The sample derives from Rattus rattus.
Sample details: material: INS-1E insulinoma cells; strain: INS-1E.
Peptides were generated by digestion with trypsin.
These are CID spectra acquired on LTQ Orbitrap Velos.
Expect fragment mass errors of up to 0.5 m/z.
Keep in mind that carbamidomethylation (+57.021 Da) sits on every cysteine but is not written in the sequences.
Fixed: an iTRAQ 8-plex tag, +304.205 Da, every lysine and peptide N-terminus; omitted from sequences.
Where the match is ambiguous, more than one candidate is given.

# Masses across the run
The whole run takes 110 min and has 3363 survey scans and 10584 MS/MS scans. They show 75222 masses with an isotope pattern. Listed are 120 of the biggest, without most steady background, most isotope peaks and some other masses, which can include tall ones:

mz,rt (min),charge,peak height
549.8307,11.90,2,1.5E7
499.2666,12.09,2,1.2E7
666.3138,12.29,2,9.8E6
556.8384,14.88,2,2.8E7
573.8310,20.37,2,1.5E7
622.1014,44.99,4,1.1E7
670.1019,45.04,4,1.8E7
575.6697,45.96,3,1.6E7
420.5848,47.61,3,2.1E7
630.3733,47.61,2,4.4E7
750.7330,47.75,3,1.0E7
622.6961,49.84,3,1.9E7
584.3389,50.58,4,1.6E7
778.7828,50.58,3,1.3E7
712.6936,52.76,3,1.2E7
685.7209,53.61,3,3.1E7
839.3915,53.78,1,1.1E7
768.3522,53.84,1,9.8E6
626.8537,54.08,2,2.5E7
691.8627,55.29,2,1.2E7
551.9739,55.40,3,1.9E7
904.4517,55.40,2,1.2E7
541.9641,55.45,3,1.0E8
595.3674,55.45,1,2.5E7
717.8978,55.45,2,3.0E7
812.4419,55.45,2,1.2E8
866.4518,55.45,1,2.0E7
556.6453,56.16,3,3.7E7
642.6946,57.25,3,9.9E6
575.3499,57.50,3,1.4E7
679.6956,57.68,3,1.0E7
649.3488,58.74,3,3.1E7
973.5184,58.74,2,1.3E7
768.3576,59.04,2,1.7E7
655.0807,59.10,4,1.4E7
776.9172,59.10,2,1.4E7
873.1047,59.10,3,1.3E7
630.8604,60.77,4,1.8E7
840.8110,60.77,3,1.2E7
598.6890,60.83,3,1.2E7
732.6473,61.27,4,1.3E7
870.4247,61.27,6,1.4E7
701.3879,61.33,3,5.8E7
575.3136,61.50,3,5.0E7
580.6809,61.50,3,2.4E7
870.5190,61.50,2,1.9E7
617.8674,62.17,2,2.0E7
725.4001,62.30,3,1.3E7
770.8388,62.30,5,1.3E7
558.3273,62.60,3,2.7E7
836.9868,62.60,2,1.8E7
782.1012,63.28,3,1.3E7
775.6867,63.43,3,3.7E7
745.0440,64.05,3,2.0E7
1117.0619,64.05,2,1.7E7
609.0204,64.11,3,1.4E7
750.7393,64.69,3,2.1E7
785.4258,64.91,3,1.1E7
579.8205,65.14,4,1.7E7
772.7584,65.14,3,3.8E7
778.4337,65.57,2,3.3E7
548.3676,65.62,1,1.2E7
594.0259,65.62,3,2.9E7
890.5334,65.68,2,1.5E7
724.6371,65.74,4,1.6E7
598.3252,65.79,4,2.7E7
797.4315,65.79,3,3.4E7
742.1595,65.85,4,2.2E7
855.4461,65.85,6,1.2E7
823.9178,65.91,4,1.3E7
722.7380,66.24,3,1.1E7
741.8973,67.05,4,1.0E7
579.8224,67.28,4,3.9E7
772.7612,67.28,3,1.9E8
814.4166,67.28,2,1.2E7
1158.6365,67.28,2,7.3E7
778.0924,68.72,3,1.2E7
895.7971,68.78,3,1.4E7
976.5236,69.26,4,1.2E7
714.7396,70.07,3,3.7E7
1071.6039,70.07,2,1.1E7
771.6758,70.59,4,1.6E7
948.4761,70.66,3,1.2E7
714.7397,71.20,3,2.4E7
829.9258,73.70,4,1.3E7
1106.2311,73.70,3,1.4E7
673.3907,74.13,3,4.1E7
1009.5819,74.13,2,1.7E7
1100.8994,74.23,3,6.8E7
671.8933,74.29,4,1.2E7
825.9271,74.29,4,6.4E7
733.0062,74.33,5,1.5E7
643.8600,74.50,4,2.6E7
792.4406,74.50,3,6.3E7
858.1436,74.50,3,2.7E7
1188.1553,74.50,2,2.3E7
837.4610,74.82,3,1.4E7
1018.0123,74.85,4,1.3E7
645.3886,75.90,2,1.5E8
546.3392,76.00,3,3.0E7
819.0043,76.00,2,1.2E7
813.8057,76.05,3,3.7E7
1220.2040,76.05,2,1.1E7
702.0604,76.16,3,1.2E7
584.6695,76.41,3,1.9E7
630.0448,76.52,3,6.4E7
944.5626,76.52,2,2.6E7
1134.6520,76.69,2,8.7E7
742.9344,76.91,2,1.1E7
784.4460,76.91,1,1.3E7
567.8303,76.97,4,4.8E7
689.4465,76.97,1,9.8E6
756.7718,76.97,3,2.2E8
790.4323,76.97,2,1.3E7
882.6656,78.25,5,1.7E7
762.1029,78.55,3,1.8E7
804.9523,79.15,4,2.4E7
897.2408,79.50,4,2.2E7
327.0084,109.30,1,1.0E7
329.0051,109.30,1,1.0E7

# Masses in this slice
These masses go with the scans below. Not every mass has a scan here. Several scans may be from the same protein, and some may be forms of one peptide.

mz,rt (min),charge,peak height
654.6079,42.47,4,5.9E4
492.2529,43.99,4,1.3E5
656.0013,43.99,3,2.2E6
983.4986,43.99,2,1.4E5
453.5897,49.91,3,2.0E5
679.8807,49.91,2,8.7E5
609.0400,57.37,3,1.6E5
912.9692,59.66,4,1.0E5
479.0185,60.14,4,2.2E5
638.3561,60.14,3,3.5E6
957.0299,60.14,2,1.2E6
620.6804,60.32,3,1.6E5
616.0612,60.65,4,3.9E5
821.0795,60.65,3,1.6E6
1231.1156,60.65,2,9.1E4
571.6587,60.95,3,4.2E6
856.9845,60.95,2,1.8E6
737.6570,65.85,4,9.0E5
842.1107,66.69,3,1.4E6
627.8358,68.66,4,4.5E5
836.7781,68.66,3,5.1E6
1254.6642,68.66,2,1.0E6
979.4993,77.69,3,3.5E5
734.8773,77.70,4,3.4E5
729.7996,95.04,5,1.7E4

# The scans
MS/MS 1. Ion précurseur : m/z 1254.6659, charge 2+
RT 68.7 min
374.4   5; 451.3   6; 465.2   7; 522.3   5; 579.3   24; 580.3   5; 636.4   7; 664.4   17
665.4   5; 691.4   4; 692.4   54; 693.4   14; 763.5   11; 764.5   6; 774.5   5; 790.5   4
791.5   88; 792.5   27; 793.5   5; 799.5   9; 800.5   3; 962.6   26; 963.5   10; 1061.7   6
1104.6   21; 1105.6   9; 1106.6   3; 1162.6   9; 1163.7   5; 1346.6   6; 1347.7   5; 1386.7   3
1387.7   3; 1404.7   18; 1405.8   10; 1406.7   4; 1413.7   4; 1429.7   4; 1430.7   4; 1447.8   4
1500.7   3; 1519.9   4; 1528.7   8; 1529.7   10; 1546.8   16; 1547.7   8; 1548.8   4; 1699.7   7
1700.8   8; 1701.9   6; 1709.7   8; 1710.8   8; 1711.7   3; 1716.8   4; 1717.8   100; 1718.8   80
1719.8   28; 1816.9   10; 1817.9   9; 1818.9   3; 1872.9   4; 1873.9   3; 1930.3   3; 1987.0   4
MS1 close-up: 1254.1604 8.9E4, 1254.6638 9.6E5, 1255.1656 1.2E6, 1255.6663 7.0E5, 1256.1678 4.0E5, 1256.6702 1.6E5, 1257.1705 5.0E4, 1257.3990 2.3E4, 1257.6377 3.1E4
Top hit: CNLVPTDEITVYYNAK
Estimated probability: 99%
Protein: Isoleucine--tRNA ligase, cytoplasmic (Iars1, F1LS86, Rattus norvegicus)
Ions assigned: 1717.8 -> y12, 791.5 -> b4, 1718.8 -> y12 13C, 692.4 -> b3, 792.5 -> b4 13C, 962.6 -> y5, 579.3 -> b2, 1104.6 -> b7, 1404.7 -> y9, 664.4 -> a3, 1546.8 -> b11, 693.4 -> b3 13C, 763.5 -> a4, 1816.9 -> y13, 963.5 -> y5 13C, 1405.8 -> y9 13C, 1529.7 -> b11-NH3, 1162.6 -> y7, 1105.6 -> b7 13C, 1817.9 -> y13 13C, 799.5 -> y4, 1700.8 -> y12-NH3, 1710.8 -> b12 13C, 1547.7 -> b11 13C, 1528.7 -> b11-H2O, 1709.7 -> b12, 636.4 -> y3, 465.2 -> b1, 451.3 -> y1, 1346.6 -> b9, 1061.7 -> y6, 1701.9 -> y12-NH3 13C, 580.3 -> b2 13C, 774.5 -> b4-NH3, 1347.7 -> b9 13C, 1163.7 -> y7 13C, 522.3 -> y2, 1429.7 -> b10-H2O, 1447.8 -> b10, 1519.9 -> y10, 1987.0 -> b14, 1872.9 -> b13, 1873.9 -> b13 13C, 1387.7 -> y9-NH3, 800.5 -> y4 13C, 1386.7 -> y9-H2O

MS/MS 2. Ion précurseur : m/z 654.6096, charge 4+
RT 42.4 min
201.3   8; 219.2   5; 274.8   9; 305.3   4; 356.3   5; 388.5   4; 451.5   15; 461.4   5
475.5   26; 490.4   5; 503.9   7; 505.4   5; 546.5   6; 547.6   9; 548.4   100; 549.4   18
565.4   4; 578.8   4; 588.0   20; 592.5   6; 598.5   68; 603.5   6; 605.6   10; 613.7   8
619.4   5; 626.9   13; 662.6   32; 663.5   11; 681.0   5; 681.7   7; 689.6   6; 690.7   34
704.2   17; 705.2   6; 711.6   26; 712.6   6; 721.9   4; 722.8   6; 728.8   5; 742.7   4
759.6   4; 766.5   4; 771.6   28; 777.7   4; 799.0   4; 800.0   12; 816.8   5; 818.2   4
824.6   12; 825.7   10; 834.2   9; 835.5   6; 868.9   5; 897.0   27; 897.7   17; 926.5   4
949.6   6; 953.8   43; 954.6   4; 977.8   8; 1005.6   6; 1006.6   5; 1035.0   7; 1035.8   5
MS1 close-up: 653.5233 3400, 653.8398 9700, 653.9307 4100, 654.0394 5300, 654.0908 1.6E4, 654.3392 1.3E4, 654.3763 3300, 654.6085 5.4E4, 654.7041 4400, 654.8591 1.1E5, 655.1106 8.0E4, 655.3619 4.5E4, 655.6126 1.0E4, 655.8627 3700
Top hit: RPFEDGLGDDKDPNK
Estimated probability: 98%
Protein: Spermatid perinuclear RNA-binding protein (Strbp, Q9JKU6, Rattus norvegicus)
Ions assigned: 548.4 -> y2-NH3, 662.6 -> y3, 475.5 -> b5^2, 711.6 -> y7-H2O^2, 549.4 -> y2-NH3 13C, 704.2 -> b10^2, 451.5 -> y1, 663.5 -> y3 13C, 605.6 -> y5^2, 547.6 -> y2-H2O, 834.2 -> y10^2, 977.8 -> b12^2, 949.6 -> b5, 461.4 -> b1, 565.4 -> y2, 759.6 -> y4-H2O, 777.7 -> y4

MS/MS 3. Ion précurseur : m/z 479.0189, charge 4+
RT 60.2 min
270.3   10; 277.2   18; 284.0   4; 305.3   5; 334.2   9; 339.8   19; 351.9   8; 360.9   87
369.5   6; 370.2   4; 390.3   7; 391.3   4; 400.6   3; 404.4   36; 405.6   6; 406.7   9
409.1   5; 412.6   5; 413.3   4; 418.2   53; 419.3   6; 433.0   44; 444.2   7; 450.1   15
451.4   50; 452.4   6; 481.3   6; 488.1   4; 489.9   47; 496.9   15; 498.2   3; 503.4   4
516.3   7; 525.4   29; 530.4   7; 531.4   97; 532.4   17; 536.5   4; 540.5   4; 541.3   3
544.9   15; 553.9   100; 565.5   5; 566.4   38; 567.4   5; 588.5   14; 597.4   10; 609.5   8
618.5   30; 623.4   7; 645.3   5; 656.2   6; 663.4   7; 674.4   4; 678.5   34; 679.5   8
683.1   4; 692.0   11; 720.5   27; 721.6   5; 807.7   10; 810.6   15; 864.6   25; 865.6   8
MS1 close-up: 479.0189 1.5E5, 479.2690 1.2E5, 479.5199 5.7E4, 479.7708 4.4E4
Top hit: LLFEGAGSNPGDK
Estimated probability: 99%
Protein: ATPase H+ transporting V0 subunit D1 (Atp6v0d1, F7FFW7, Rattus norvegicus)
Ions assigned: 553.9 -> y9^2, 531.4 -> b2, 360.9 -> y4^2, 451.4 -> y1, 489.9 -> y7^2, 433.0 -> b5^2, 566.4 -> y2, 404.4 -> b4^2, 678.5 -> b3, 618.5 -> y10^2, 525.4 -> y8^2, 720.5 -> y4, 864.6 -> b5, 532.4 -> b2 13C, 544.9 -> y9-H2O^2, 496.9 -> b7^2, 588.5 -> b9-H2O^2, 692.0 -> y11^2, 807.7 -> b4, 597.4 -> b9^2, 609.5 -> y10-H2O^2, 865.6 -> b5 13C, 679.5 -> b3 13C, 623.4 -> y3, 390.3 -> a1, 452.4 -> y1 13C, 567.4 -> y2 13C, 721.6 -> y4 13C, 674.4 -> b11^2

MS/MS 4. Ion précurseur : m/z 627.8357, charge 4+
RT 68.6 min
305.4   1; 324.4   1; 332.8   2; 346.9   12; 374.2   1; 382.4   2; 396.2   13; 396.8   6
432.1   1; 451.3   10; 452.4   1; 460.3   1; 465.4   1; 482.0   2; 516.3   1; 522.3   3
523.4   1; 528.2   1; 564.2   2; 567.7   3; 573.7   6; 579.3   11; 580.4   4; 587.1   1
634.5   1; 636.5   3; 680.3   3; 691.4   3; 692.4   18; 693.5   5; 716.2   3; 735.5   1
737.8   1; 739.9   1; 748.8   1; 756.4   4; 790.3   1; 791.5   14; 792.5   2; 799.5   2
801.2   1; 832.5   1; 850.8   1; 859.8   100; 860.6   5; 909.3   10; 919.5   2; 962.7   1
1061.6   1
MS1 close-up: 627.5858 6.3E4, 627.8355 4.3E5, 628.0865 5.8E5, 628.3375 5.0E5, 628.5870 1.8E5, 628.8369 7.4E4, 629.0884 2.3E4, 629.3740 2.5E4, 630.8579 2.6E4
Same neutral mass as scan 1, in a different charge state and at about the same time. Shared peaks include scan 1's b2, b3, b4, y1, y2, y3 and y4.
Top hit: CNLVPTDEITVYYNAK
Estimated probability: 99%
Protein: Isoleucine--tRNA ligase, cytoplasmic (Iars1, F1LS86, Rattus norvegicus)
Ions assigned: 859.8 -> y12^2, 692.4 -> b3, 791.5 -> b4, 396.2 -> b4^2, 346.9 -> b3^2, 579.3 -> b2, 451.3 -> y1, 909.3 -> y13^2, 693.5 -> b3 13C, 580.4 -> b2 13C, 522.3 -> y2, 636.5 -> y3, 792.5 -> b4 13C, 799.5 -> y4, 452.4 -> y1 13C, 523.4 -> y2 13C

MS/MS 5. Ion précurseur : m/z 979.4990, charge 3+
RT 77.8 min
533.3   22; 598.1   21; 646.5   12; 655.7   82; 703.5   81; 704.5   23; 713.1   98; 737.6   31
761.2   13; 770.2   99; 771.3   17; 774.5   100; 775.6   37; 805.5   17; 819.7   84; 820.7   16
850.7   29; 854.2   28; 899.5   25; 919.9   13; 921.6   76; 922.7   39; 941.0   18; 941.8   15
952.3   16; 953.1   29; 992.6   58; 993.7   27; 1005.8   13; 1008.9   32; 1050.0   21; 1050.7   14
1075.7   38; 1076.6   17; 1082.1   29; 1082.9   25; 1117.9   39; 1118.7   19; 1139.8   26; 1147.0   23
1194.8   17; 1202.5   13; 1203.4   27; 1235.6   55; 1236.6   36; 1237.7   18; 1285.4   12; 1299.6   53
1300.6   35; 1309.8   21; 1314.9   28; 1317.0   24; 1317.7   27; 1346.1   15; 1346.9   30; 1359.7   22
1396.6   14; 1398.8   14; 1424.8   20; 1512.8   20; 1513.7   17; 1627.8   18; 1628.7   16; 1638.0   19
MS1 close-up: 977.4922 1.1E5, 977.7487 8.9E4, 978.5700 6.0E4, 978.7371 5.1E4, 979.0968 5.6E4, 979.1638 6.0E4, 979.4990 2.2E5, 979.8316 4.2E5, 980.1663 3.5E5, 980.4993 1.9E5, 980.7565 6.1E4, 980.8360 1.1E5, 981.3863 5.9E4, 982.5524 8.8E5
Top hit: KICALDDNVCM[Oxidation]AFAGLTADAR
Estimated probability: 99%
Protein: Proteasome subunit alpha type (Psma7, A0A8I6ASC7, Rattus norvegicus)
Ions assigned: 774.5 -> y8, 770.2 -> b8^2, 713.1 -> b7^2, 819.7 -> b9^2, 655.7 -> b6^2, 703.5 -> y7, 921.6 -> y9, 992.6 -> y10, 1299.6 -> y12, 922.7 -> y9 13C, 1117.9 -> b14^2, 775.6 -> y8 13C, 1300.6 -> y12 13C, 1008.9 -> b12^2, 737.6 -> b1, 850.7 -> b2, 1082.1 -> b13^2, 993.7 -> y10 13C, 1139.8 -> y11, 899.5 -> b10^2, 704.5 -> y7 13C, 533.3 -> y5, 598.1 -> b5^2, 1309.8 -> b6, 1424.8 -> b7, 1512.8 -> y14, 1638.0 -> b9, 1627.8 -> y15, 1194.8 -> b5, 805.5 -> y15-H2O^2, 1513.7 -> y14 13C, 1628.7 -> y15 13C, 1398.8 -> y13, 646.5 -> y6

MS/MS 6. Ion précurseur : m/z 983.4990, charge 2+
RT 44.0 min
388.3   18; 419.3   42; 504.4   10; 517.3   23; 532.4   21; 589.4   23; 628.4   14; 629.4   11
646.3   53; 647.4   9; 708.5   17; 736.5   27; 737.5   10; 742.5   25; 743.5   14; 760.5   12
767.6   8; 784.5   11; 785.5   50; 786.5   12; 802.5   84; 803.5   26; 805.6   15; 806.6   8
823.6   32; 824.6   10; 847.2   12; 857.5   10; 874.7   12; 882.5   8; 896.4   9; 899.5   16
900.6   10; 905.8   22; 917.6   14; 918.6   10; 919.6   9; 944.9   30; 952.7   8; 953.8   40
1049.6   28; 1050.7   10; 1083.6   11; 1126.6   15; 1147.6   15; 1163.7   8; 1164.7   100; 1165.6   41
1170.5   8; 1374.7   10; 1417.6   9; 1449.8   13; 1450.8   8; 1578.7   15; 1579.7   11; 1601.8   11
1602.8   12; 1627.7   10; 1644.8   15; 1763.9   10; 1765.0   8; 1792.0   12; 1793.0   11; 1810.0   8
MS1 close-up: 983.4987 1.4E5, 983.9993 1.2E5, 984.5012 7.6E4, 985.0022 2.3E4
Top hit: NLGFSPEDREENVR
Estimated probability: 99%
Protein: Bifunctional 3'-phosphoadenosine 5'-phosphosulfate synthase 1 (Papss1, A0A0G2K0L0, Rattus norvegicus)
Ions assigned: 1164.7 -> b8, 802.5 -> y6, 646.3 -> y5, 785.5 -> y6-NH3, 419.3 -> b1, 1165.6 -> b8 13C, 823.6 -> b5, 1049.6 -> b7, 736.5 -> b4, 803.5 -> y6 13C, 589.4 -> b3, 517.3 -> y4, 532.4 -> b2, 388.3 -> y3, 708.5 -> a4, 899.5 -> y7-H2O, 805.6 -> b5-H2O, 1578.7 -> b11, 1126.6 -> y9-NH3, 1147.6 -> b8-NH3, 628.4 -> y5-H2O, 917.6 -> y7, 1449.8 -> b10, 847.2 -> b12^2, 786.5 -> y6-NH3 13C, 1792.0 -> b13, 1793.0 -> b13 13C, 784.5 -> y6-H2O, 1579.7 -> b11 13C, 504.4 -> a2, 1050.7 -> b7 13C, 737.5 -> b4 13C, 900.6 -> y7-H2O 13C, 824.6 -> b5 13C, 918.6 -> y7 13C, 1763.9 -> a13, 647.4 -> y5 13C, 1450.8 -> b10 13C

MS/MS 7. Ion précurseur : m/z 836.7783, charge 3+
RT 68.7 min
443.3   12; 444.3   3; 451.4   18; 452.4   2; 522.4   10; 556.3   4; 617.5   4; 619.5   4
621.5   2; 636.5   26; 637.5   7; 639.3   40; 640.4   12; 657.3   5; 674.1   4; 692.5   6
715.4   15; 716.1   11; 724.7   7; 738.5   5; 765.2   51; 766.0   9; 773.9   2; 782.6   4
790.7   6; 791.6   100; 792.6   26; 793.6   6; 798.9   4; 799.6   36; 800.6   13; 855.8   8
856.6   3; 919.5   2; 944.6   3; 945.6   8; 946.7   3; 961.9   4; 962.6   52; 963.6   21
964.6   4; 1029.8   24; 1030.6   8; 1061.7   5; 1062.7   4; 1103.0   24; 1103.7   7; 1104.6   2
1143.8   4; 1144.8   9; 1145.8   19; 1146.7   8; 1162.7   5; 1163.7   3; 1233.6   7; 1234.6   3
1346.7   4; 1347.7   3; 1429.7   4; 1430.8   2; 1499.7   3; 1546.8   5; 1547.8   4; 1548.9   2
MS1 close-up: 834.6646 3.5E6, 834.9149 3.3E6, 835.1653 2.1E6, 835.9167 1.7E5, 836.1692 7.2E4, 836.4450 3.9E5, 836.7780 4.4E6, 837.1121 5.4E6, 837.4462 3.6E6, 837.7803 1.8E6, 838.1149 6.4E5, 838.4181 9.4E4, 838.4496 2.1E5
Same neutral mass as scan 4, in a different charge state and at about the same time. Shared peaks include that scan's b3, b4, y1, y2, y3 and y4.
Top hit: CNLVPTDEITVYYNAK
Estimated probability: 99%
Protein: Isoleucine--tRNA ligase, cytoplasmic (Iars1, F1LS86, Rattus norvegicus)
Ions assigned: 791.6 -> b4, 962.6 -> y5, 765.2 -> b11-H2O^2, 799.6 -> y4, 792.6 -> b4 13C, 636.5 -> y3, 1029.8 -> b15^2, 963.6 -> y5 13C, 451.4 -> y1, 715.4 -> b10-H2O^2, 800.6 -> y4 13C, 522.4 -> y2, 945.6 -> y5-NH3, 637.5 -> y3 13C, 1233.6 -> b8, 692.5 -> b3, 1546.8 -> b11, 1061.7 -> y6, 1162.7 -> y7, 782.6 -> y4-NH3, 1346.7 -> b9, 1062.7 -> y6 13C, 619.5 -> y3-NH3, 674.1 -> b9^2, 1547.8 -> b11 13C, 617.5 -> b8^2, 1163.7 -> y7 13C, 944.6 -> y5-H2O, 946.7 -> y5-NH3 13C, 1234.6 -> b8 13C, 1347.7 -> b9 13C, 452.4 -> y1 13C

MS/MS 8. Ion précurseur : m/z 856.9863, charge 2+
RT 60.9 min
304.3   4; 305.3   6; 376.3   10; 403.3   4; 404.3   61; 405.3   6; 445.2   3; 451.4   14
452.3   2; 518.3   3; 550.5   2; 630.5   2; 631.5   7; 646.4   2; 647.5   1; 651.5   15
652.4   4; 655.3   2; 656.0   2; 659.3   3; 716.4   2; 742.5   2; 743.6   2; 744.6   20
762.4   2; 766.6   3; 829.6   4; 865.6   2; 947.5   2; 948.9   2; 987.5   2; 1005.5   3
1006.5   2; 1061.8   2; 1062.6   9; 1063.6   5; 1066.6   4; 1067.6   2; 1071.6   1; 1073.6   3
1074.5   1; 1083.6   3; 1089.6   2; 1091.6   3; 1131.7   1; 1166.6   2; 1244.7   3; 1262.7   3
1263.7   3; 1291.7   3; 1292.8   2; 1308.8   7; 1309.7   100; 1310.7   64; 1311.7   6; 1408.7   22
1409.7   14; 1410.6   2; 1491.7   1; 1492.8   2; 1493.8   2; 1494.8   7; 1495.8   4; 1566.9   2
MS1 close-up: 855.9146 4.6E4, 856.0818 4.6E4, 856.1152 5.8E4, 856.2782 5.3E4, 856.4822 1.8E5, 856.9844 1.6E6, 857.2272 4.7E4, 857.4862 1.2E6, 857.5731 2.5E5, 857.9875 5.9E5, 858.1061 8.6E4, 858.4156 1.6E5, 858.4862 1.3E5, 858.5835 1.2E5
Top hit: VPEW[Dioxidation]VDTVK
Estimated probability: 90%
Protein: Small ribosomal subunit protein eS19 (Rps19, P17074, Rattus norvegicus)
Ions assigned: 1309.7 -> y8, 1310.7 -> y8 13C, 404.3 -> b1, 651.5 -> y3, 451.4 -> y1, 376.3 -> a1, 1062.6 -> b6, 405.3 -> b1 13C, 1063.6 -> b6 13C, 1066.6 -> y6-NH3, 652.4 -> y3 13C, 1291.7 -> y8-H2O, 766.6 -> y4, 1083.6 -> y6, 1262.7 -> b8, 1244.7 -> b8-H2O, 1263.7 -> b8 13C, 1067.6 -> y6-NH3 13C, 630.5 -> b3, 550.5 -> y2, 947.5 -> b5, 452.3 -> y1 13C

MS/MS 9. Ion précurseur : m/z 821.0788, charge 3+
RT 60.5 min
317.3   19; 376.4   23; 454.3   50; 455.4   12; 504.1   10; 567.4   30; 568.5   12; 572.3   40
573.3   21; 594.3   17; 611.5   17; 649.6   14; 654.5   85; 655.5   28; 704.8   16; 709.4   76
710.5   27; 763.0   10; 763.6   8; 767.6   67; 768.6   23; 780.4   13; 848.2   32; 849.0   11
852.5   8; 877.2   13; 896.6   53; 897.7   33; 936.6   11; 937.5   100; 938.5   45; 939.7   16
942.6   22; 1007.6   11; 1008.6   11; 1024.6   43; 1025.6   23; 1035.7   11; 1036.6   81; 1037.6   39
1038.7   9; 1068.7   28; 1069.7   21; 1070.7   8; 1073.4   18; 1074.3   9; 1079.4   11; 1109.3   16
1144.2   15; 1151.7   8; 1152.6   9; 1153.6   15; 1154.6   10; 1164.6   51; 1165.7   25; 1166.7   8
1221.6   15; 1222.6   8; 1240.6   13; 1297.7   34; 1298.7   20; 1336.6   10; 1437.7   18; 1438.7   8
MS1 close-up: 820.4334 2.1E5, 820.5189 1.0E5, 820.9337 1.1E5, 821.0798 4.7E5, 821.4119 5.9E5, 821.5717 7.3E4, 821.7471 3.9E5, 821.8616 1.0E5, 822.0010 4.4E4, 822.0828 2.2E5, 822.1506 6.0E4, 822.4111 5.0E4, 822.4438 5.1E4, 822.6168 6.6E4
Top hit: AW[Dioxidation]DVEVQGSEQELSLHAAR
Estimated probability: 90%
Protein: Aldehyde dehydrogenase family 16 member A1 (Aldh16a1, Q3T1L0, Rattus norvegicus)
Ions assigned: 937.5 -> b5, 654.5 -> y6, 1036.6 -> b6, 709.4 -> b3, 767.6 -> y7, 896.6 -> y8, 1164.6 -> b7, 454.3 -> y4, 938.5 -> b5 13C, 1024.6 -> y9, 1037.6 -> b6 13C, 1297.7 -> y12, 897.7 -> y8 13C, 848.2 -> b12^2, 567.4 -> y5, 655.5 -> y6 13C, 710.5 -> b3 13C, 1165.7 -> b7 13C, 1025.6 -> y9 13C, 768.6 -> y7 13C, 376.4 -> b1, 1298.7 -> y12 13C, 317.3 -> y3, 1437.7 -> b10, 1073.4 -> b16^2, 594.3 -> b2, 1144.2 -> b18^2, 1221.6 -> b8, 1153.6 -> y10, 649.6 -> y12^2, 1240.6 -> y11, 877.2 -> y16^2, 455.4 -> y4 13C, 568.5 -> y5 13C, 1008.6 -> a6, 1007.6 -> y9-NH3, 1154.6 -> y10 13C, 763.0 -> y14^2, 1222.6 -> b8 13C, 1438.7 -> b10 13C

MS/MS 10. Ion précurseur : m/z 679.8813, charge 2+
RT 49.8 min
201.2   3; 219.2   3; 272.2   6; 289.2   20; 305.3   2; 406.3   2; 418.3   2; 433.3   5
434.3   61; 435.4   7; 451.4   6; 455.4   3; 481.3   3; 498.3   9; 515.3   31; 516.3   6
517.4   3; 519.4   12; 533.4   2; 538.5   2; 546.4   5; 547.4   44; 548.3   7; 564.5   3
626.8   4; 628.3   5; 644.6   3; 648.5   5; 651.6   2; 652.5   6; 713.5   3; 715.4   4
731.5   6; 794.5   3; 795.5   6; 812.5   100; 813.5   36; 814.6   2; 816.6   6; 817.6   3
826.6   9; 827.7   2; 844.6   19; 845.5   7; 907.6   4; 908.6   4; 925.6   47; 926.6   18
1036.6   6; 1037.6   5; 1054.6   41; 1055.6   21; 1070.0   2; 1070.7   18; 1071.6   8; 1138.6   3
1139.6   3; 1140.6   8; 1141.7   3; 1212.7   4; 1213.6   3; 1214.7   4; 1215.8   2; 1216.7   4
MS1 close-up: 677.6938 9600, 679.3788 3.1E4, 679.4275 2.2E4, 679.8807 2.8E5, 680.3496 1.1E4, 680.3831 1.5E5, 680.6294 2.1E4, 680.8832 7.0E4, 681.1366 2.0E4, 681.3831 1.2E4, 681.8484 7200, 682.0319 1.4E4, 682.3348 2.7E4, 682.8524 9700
Top hit: ELPSIPENR
Estimated probability: 99%
Protein: DENN domain containing 1A (Dennd1a, A0ABK0LPF5, Rattus norvegicus)
Ions assigned: 812.5 -> y7, 434.3 -> b1, 925.6 -> y8, 547.4 -> b2, 813.5 -> y7 13C, 515.3 -> y4, 289.2 -> y2, 844.6 -> b5, 926.6 -> y8 13C, 1070.7 -> b7, 519.4 -> a2, 498.3 -> y4-NH3, 826.6 -> b5-H2O, 1071.6 -> b7 13C, 548.3 -> b2 13C, 845.5 -> b5 13C, 435.4 -> b1 13C, 272.2 -> y2-NH3, 731.5 -> b4, 516.3 -> y4 13C, 795.5 -> y7-NH3, 628.3 -> y5, 908.6 -> y8-NH3, 907.6 -> y8-H2O, 715.4 -> y6, 713.5 -> b4-H2O, 794.5 -> y7-H2O, 644.6 -> b3, 418.3 -> y3, 406.3 -> a1, 827.7 -> b5-H2O 13C

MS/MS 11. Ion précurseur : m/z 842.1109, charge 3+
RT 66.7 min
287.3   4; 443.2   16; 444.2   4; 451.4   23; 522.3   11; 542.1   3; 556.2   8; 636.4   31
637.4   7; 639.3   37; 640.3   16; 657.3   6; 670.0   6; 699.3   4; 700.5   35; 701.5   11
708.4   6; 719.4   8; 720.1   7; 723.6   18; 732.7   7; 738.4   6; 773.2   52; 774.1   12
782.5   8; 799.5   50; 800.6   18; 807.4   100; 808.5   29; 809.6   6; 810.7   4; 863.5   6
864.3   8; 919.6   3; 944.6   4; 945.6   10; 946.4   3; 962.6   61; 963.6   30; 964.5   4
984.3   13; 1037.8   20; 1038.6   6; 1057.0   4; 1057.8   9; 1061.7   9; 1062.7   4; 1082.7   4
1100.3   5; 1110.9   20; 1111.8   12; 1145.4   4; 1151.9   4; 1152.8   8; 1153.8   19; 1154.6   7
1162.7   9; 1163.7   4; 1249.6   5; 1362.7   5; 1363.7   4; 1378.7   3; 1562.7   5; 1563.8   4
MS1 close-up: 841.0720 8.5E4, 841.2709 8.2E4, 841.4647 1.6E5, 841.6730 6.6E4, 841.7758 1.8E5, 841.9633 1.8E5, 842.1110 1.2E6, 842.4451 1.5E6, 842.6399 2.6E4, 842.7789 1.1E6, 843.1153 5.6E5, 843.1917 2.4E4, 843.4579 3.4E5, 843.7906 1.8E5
Top hit: no confident match

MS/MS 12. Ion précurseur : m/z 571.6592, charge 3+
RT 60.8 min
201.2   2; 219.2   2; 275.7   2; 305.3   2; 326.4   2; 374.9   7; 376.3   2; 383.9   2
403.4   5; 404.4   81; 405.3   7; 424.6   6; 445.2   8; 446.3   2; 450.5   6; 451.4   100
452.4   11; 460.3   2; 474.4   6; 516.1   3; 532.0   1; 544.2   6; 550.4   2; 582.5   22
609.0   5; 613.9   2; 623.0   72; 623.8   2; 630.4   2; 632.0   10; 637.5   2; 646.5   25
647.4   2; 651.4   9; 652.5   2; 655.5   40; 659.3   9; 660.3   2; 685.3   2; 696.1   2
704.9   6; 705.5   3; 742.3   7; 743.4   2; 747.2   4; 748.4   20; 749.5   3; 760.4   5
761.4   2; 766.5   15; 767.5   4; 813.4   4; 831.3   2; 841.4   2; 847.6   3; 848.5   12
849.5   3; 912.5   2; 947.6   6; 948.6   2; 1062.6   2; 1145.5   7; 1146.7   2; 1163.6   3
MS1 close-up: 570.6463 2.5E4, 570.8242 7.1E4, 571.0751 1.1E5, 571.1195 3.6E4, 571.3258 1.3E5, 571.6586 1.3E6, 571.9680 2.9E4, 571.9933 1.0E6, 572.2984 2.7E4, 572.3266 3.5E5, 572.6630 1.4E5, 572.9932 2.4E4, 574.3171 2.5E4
The same neutral mass as scan 8, at another charge and at about the same time. Shared peaks include that scan's b1, b3, b5, b6, y1, y2, y3 and y4.
Top hit: VPEW[Dioxidation]VDTVK
Estimated probability: 90%
Protein: Small ribosomal subunit protein eS19 (Rps19, P17074, Rattus norvegicus)
Ions assigned: 451.4 -> y1, 404.4 -> b1, 623.0 -> b8-H2O^2, 655.5 -> y8^2, 646.5 -> y8-H2O^2, 582.5 -> b7^2, 748.4 -> y4-H2O, 766.5 -> y4, 848.5 -> b4, 452.4 -> y1 13C, 632.0 -> b8^2, 651.4 -> y3, 405.3 -> b1 13C, 474.4 -> b5^2, 947.6 -> b5, 767.5 -> y4 13C, 849.5 -> b4 13C, 847.6 -> y5-H2O, 1163.6 -> b7, 376.3 -> a1, 1062.6 -> b6, 550.4 -> y2, 652.5 -> y3 13C, 630.4 -> b3, 948.6 -> b5 13C

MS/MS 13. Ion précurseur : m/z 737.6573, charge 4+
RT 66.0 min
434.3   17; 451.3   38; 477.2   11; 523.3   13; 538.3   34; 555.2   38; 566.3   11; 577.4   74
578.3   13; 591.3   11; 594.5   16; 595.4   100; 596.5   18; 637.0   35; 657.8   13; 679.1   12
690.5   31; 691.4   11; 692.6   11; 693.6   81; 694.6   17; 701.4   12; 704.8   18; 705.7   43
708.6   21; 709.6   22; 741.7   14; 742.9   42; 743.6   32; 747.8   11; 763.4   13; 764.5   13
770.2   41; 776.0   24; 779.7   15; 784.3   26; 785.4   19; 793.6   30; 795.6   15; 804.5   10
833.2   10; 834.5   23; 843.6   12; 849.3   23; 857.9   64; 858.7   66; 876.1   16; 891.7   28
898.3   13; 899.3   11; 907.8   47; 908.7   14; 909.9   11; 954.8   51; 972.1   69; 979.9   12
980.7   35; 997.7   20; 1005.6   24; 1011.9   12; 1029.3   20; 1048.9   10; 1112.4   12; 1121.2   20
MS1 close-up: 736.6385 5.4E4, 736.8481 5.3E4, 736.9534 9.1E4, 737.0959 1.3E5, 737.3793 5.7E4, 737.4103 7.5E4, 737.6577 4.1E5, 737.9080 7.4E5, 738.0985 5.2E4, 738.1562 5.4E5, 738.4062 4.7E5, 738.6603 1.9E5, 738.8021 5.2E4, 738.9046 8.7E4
Top hit: EKGADYLVTEVENGGS[Dehydrated]LGSK
Estimated probability: 75%
Protein: Pyruvate kinase PKM (Pkm, P11980, Rattus norvegicus), if the peptide is right
Ions assigned: 595.4 -> y3, 693.6 -> b7^2, 972.1 -> b12^2, 857.9 -> b10^2, 907.8 -> b11^2, 742.9 -> b8^2, 451.3 -> y1, 637.0 -> b6^2, 538.3 -> y2, 793.6 -> b9^2, 1005.6 -> y8, 834.5 -> y6, 708.6 -> y4, 1029.3 -> b13^2, 596.5 -> y3 13C, 434.3 -> b1

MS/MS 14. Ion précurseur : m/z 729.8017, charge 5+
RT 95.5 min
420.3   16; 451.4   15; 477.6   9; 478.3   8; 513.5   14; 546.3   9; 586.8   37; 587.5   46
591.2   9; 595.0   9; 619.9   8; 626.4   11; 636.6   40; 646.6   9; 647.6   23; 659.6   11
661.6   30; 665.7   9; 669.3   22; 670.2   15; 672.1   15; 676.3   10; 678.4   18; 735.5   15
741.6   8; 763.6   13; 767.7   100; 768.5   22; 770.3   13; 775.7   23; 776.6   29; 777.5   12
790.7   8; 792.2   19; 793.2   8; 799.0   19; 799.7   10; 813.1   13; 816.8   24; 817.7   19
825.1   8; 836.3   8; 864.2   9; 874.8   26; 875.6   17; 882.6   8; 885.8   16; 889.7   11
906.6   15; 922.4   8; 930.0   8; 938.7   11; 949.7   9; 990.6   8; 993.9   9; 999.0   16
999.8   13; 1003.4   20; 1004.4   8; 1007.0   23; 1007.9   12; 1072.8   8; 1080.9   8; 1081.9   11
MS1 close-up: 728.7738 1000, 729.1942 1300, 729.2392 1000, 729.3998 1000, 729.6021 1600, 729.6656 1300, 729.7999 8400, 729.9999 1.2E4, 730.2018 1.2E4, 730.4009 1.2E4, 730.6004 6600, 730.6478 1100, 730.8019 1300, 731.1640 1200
Top hit: DIQDLKFGVEQDVDM[Dioxidation]VFASFIRK
Estimated probability: 85%
Protein: Pyruvate kinase PKM (Pkm, P11980, Rattus norvegicus)
Ions assigned: 636.6 -> y8^2, 586.8 -> y7^2, 661.6 -> b3 or b6^2, 776.6 -> b4, 775.7 -> y10^2 or y17^3, 420.3 -> b1, 451.4 -> y1, 813.1 -> b9^2, 763.6 -> b8^2, 777.5 -> b4 13C, 889.7 -> b5, 825.1 -> y11^2, 882.6 -> y12^2

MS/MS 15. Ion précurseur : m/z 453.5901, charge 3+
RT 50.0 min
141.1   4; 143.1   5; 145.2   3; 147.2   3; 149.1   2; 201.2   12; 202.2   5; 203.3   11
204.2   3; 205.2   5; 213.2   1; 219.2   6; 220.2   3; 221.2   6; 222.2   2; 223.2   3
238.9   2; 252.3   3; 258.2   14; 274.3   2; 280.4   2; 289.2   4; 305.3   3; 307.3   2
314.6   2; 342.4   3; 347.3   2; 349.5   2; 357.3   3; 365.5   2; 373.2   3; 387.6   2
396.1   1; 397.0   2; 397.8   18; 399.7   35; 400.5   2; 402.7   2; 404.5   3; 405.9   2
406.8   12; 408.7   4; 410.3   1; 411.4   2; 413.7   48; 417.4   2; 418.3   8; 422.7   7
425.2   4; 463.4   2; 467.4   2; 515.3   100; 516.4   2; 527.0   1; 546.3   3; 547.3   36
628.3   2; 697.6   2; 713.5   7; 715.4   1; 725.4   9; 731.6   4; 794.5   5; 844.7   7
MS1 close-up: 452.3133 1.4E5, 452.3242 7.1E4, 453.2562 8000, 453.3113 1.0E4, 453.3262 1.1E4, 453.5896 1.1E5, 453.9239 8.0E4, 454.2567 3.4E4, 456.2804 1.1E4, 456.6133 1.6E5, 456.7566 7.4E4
The same neutral mass as scan 10, at another charge and at about the same time. The peaks in common include scan 10's b2, b4, b5, y2, y3 and y4.
Top hit: ELPSIPENR
Estimated probability: 99%
Protein: DENN domain containing 1A (Dennd1a, A0ABK0LPF5, Rattus norvegicus)
Ions assigned: 515.3 -> y4, 413.7 -> b5-H2O^2, 547.3 -> b2, 397.8 -> y7-H2O^2, 258.2 -> y4^2, 406.8 -> y7^2, 418.3 -> y3, 844.7 -> b5, 713.5 -> b4-H2O, 289.2 -> y2, 731.6 -> b4, 516.4 -> y4 13C

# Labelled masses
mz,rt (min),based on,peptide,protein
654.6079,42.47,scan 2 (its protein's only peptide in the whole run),RPFEDGLGDDKDPNK,Strbp (rests on one peptide)
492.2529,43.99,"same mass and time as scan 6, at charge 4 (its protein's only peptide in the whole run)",NLGFSPEDREENVR,Papss1 (rests on one peptide)
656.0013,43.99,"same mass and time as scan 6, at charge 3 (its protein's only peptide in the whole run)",NLGFSPEDREENVR,Papss1 (rests on one peptide)
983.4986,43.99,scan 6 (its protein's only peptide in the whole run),NLGFSPEDREENVR,Papss1 (rests on one peptide)
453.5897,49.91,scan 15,ELPSIPENR,Dennd1a
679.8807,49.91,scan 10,ELPSIPENR,Dennd1a
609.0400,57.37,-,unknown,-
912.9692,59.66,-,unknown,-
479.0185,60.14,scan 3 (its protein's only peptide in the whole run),LLFEGAGSNPGDK,Atp6v0d1 (rests on one peptide)
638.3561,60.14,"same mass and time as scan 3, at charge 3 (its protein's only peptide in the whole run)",LLFEGAGSNPGDK,Atp6v0d1 (rests on one peptide)
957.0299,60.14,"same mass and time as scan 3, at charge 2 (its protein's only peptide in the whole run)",LLFEGAGSNPGDK,Atp6v0d1 (rests on one peptide)
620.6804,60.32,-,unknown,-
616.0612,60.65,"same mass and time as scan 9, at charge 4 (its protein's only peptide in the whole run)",AW[Dioxidation]DVEVQGSEQELSLHAAR,Aldh16a1 (rests on one peptide)
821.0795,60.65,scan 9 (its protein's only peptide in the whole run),AW[Dioxidation]DVEVQGSEQELSLHAAR,Aldh16a1 (rests on one peptide)
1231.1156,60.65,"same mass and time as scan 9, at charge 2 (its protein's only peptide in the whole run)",AW[Dioxidation]DVEVQGSEQELSLHAAR,Aldh16a1 (rests on one peptide)
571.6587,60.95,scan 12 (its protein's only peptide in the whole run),VPEW[Dioxidation]VDTVK,Rps19 (rests on one peptide)
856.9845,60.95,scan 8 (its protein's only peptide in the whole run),VPEW[Dioxidation]VDTVK,Rps19 (rests on one peptide)
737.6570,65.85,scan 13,EKGADYLVTEVENGGS[Dehydrated]LGSK (uncertain),"Pkm, if the peptide is right"
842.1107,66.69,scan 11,unknown,-
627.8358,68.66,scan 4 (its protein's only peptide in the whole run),CNLVPTDEITVYYNAK,Iars1 (rests on one peptide)
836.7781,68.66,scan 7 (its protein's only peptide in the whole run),CNLVPTDEITVYYNAK,Iars1 (rests on one peptide)
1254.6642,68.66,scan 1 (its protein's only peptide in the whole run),CNLVPTDEITVYYNAK,Iars1 (rests on one peptide)
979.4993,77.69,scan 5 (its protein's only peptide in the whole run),KICALDDNVCM[Oxidation]AFAGLTADAR,Psma7 (rests on one peptide)
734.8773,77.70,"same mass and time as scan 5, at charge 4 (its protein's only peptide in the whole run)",KICALDDNVCM[Oxidation]AFAGLTADAR,Psma7 (rests on one peptide)
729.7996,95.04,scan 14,DIQDLKFGVEQDVDM[Dioxidation]VFASFIRK,Pkm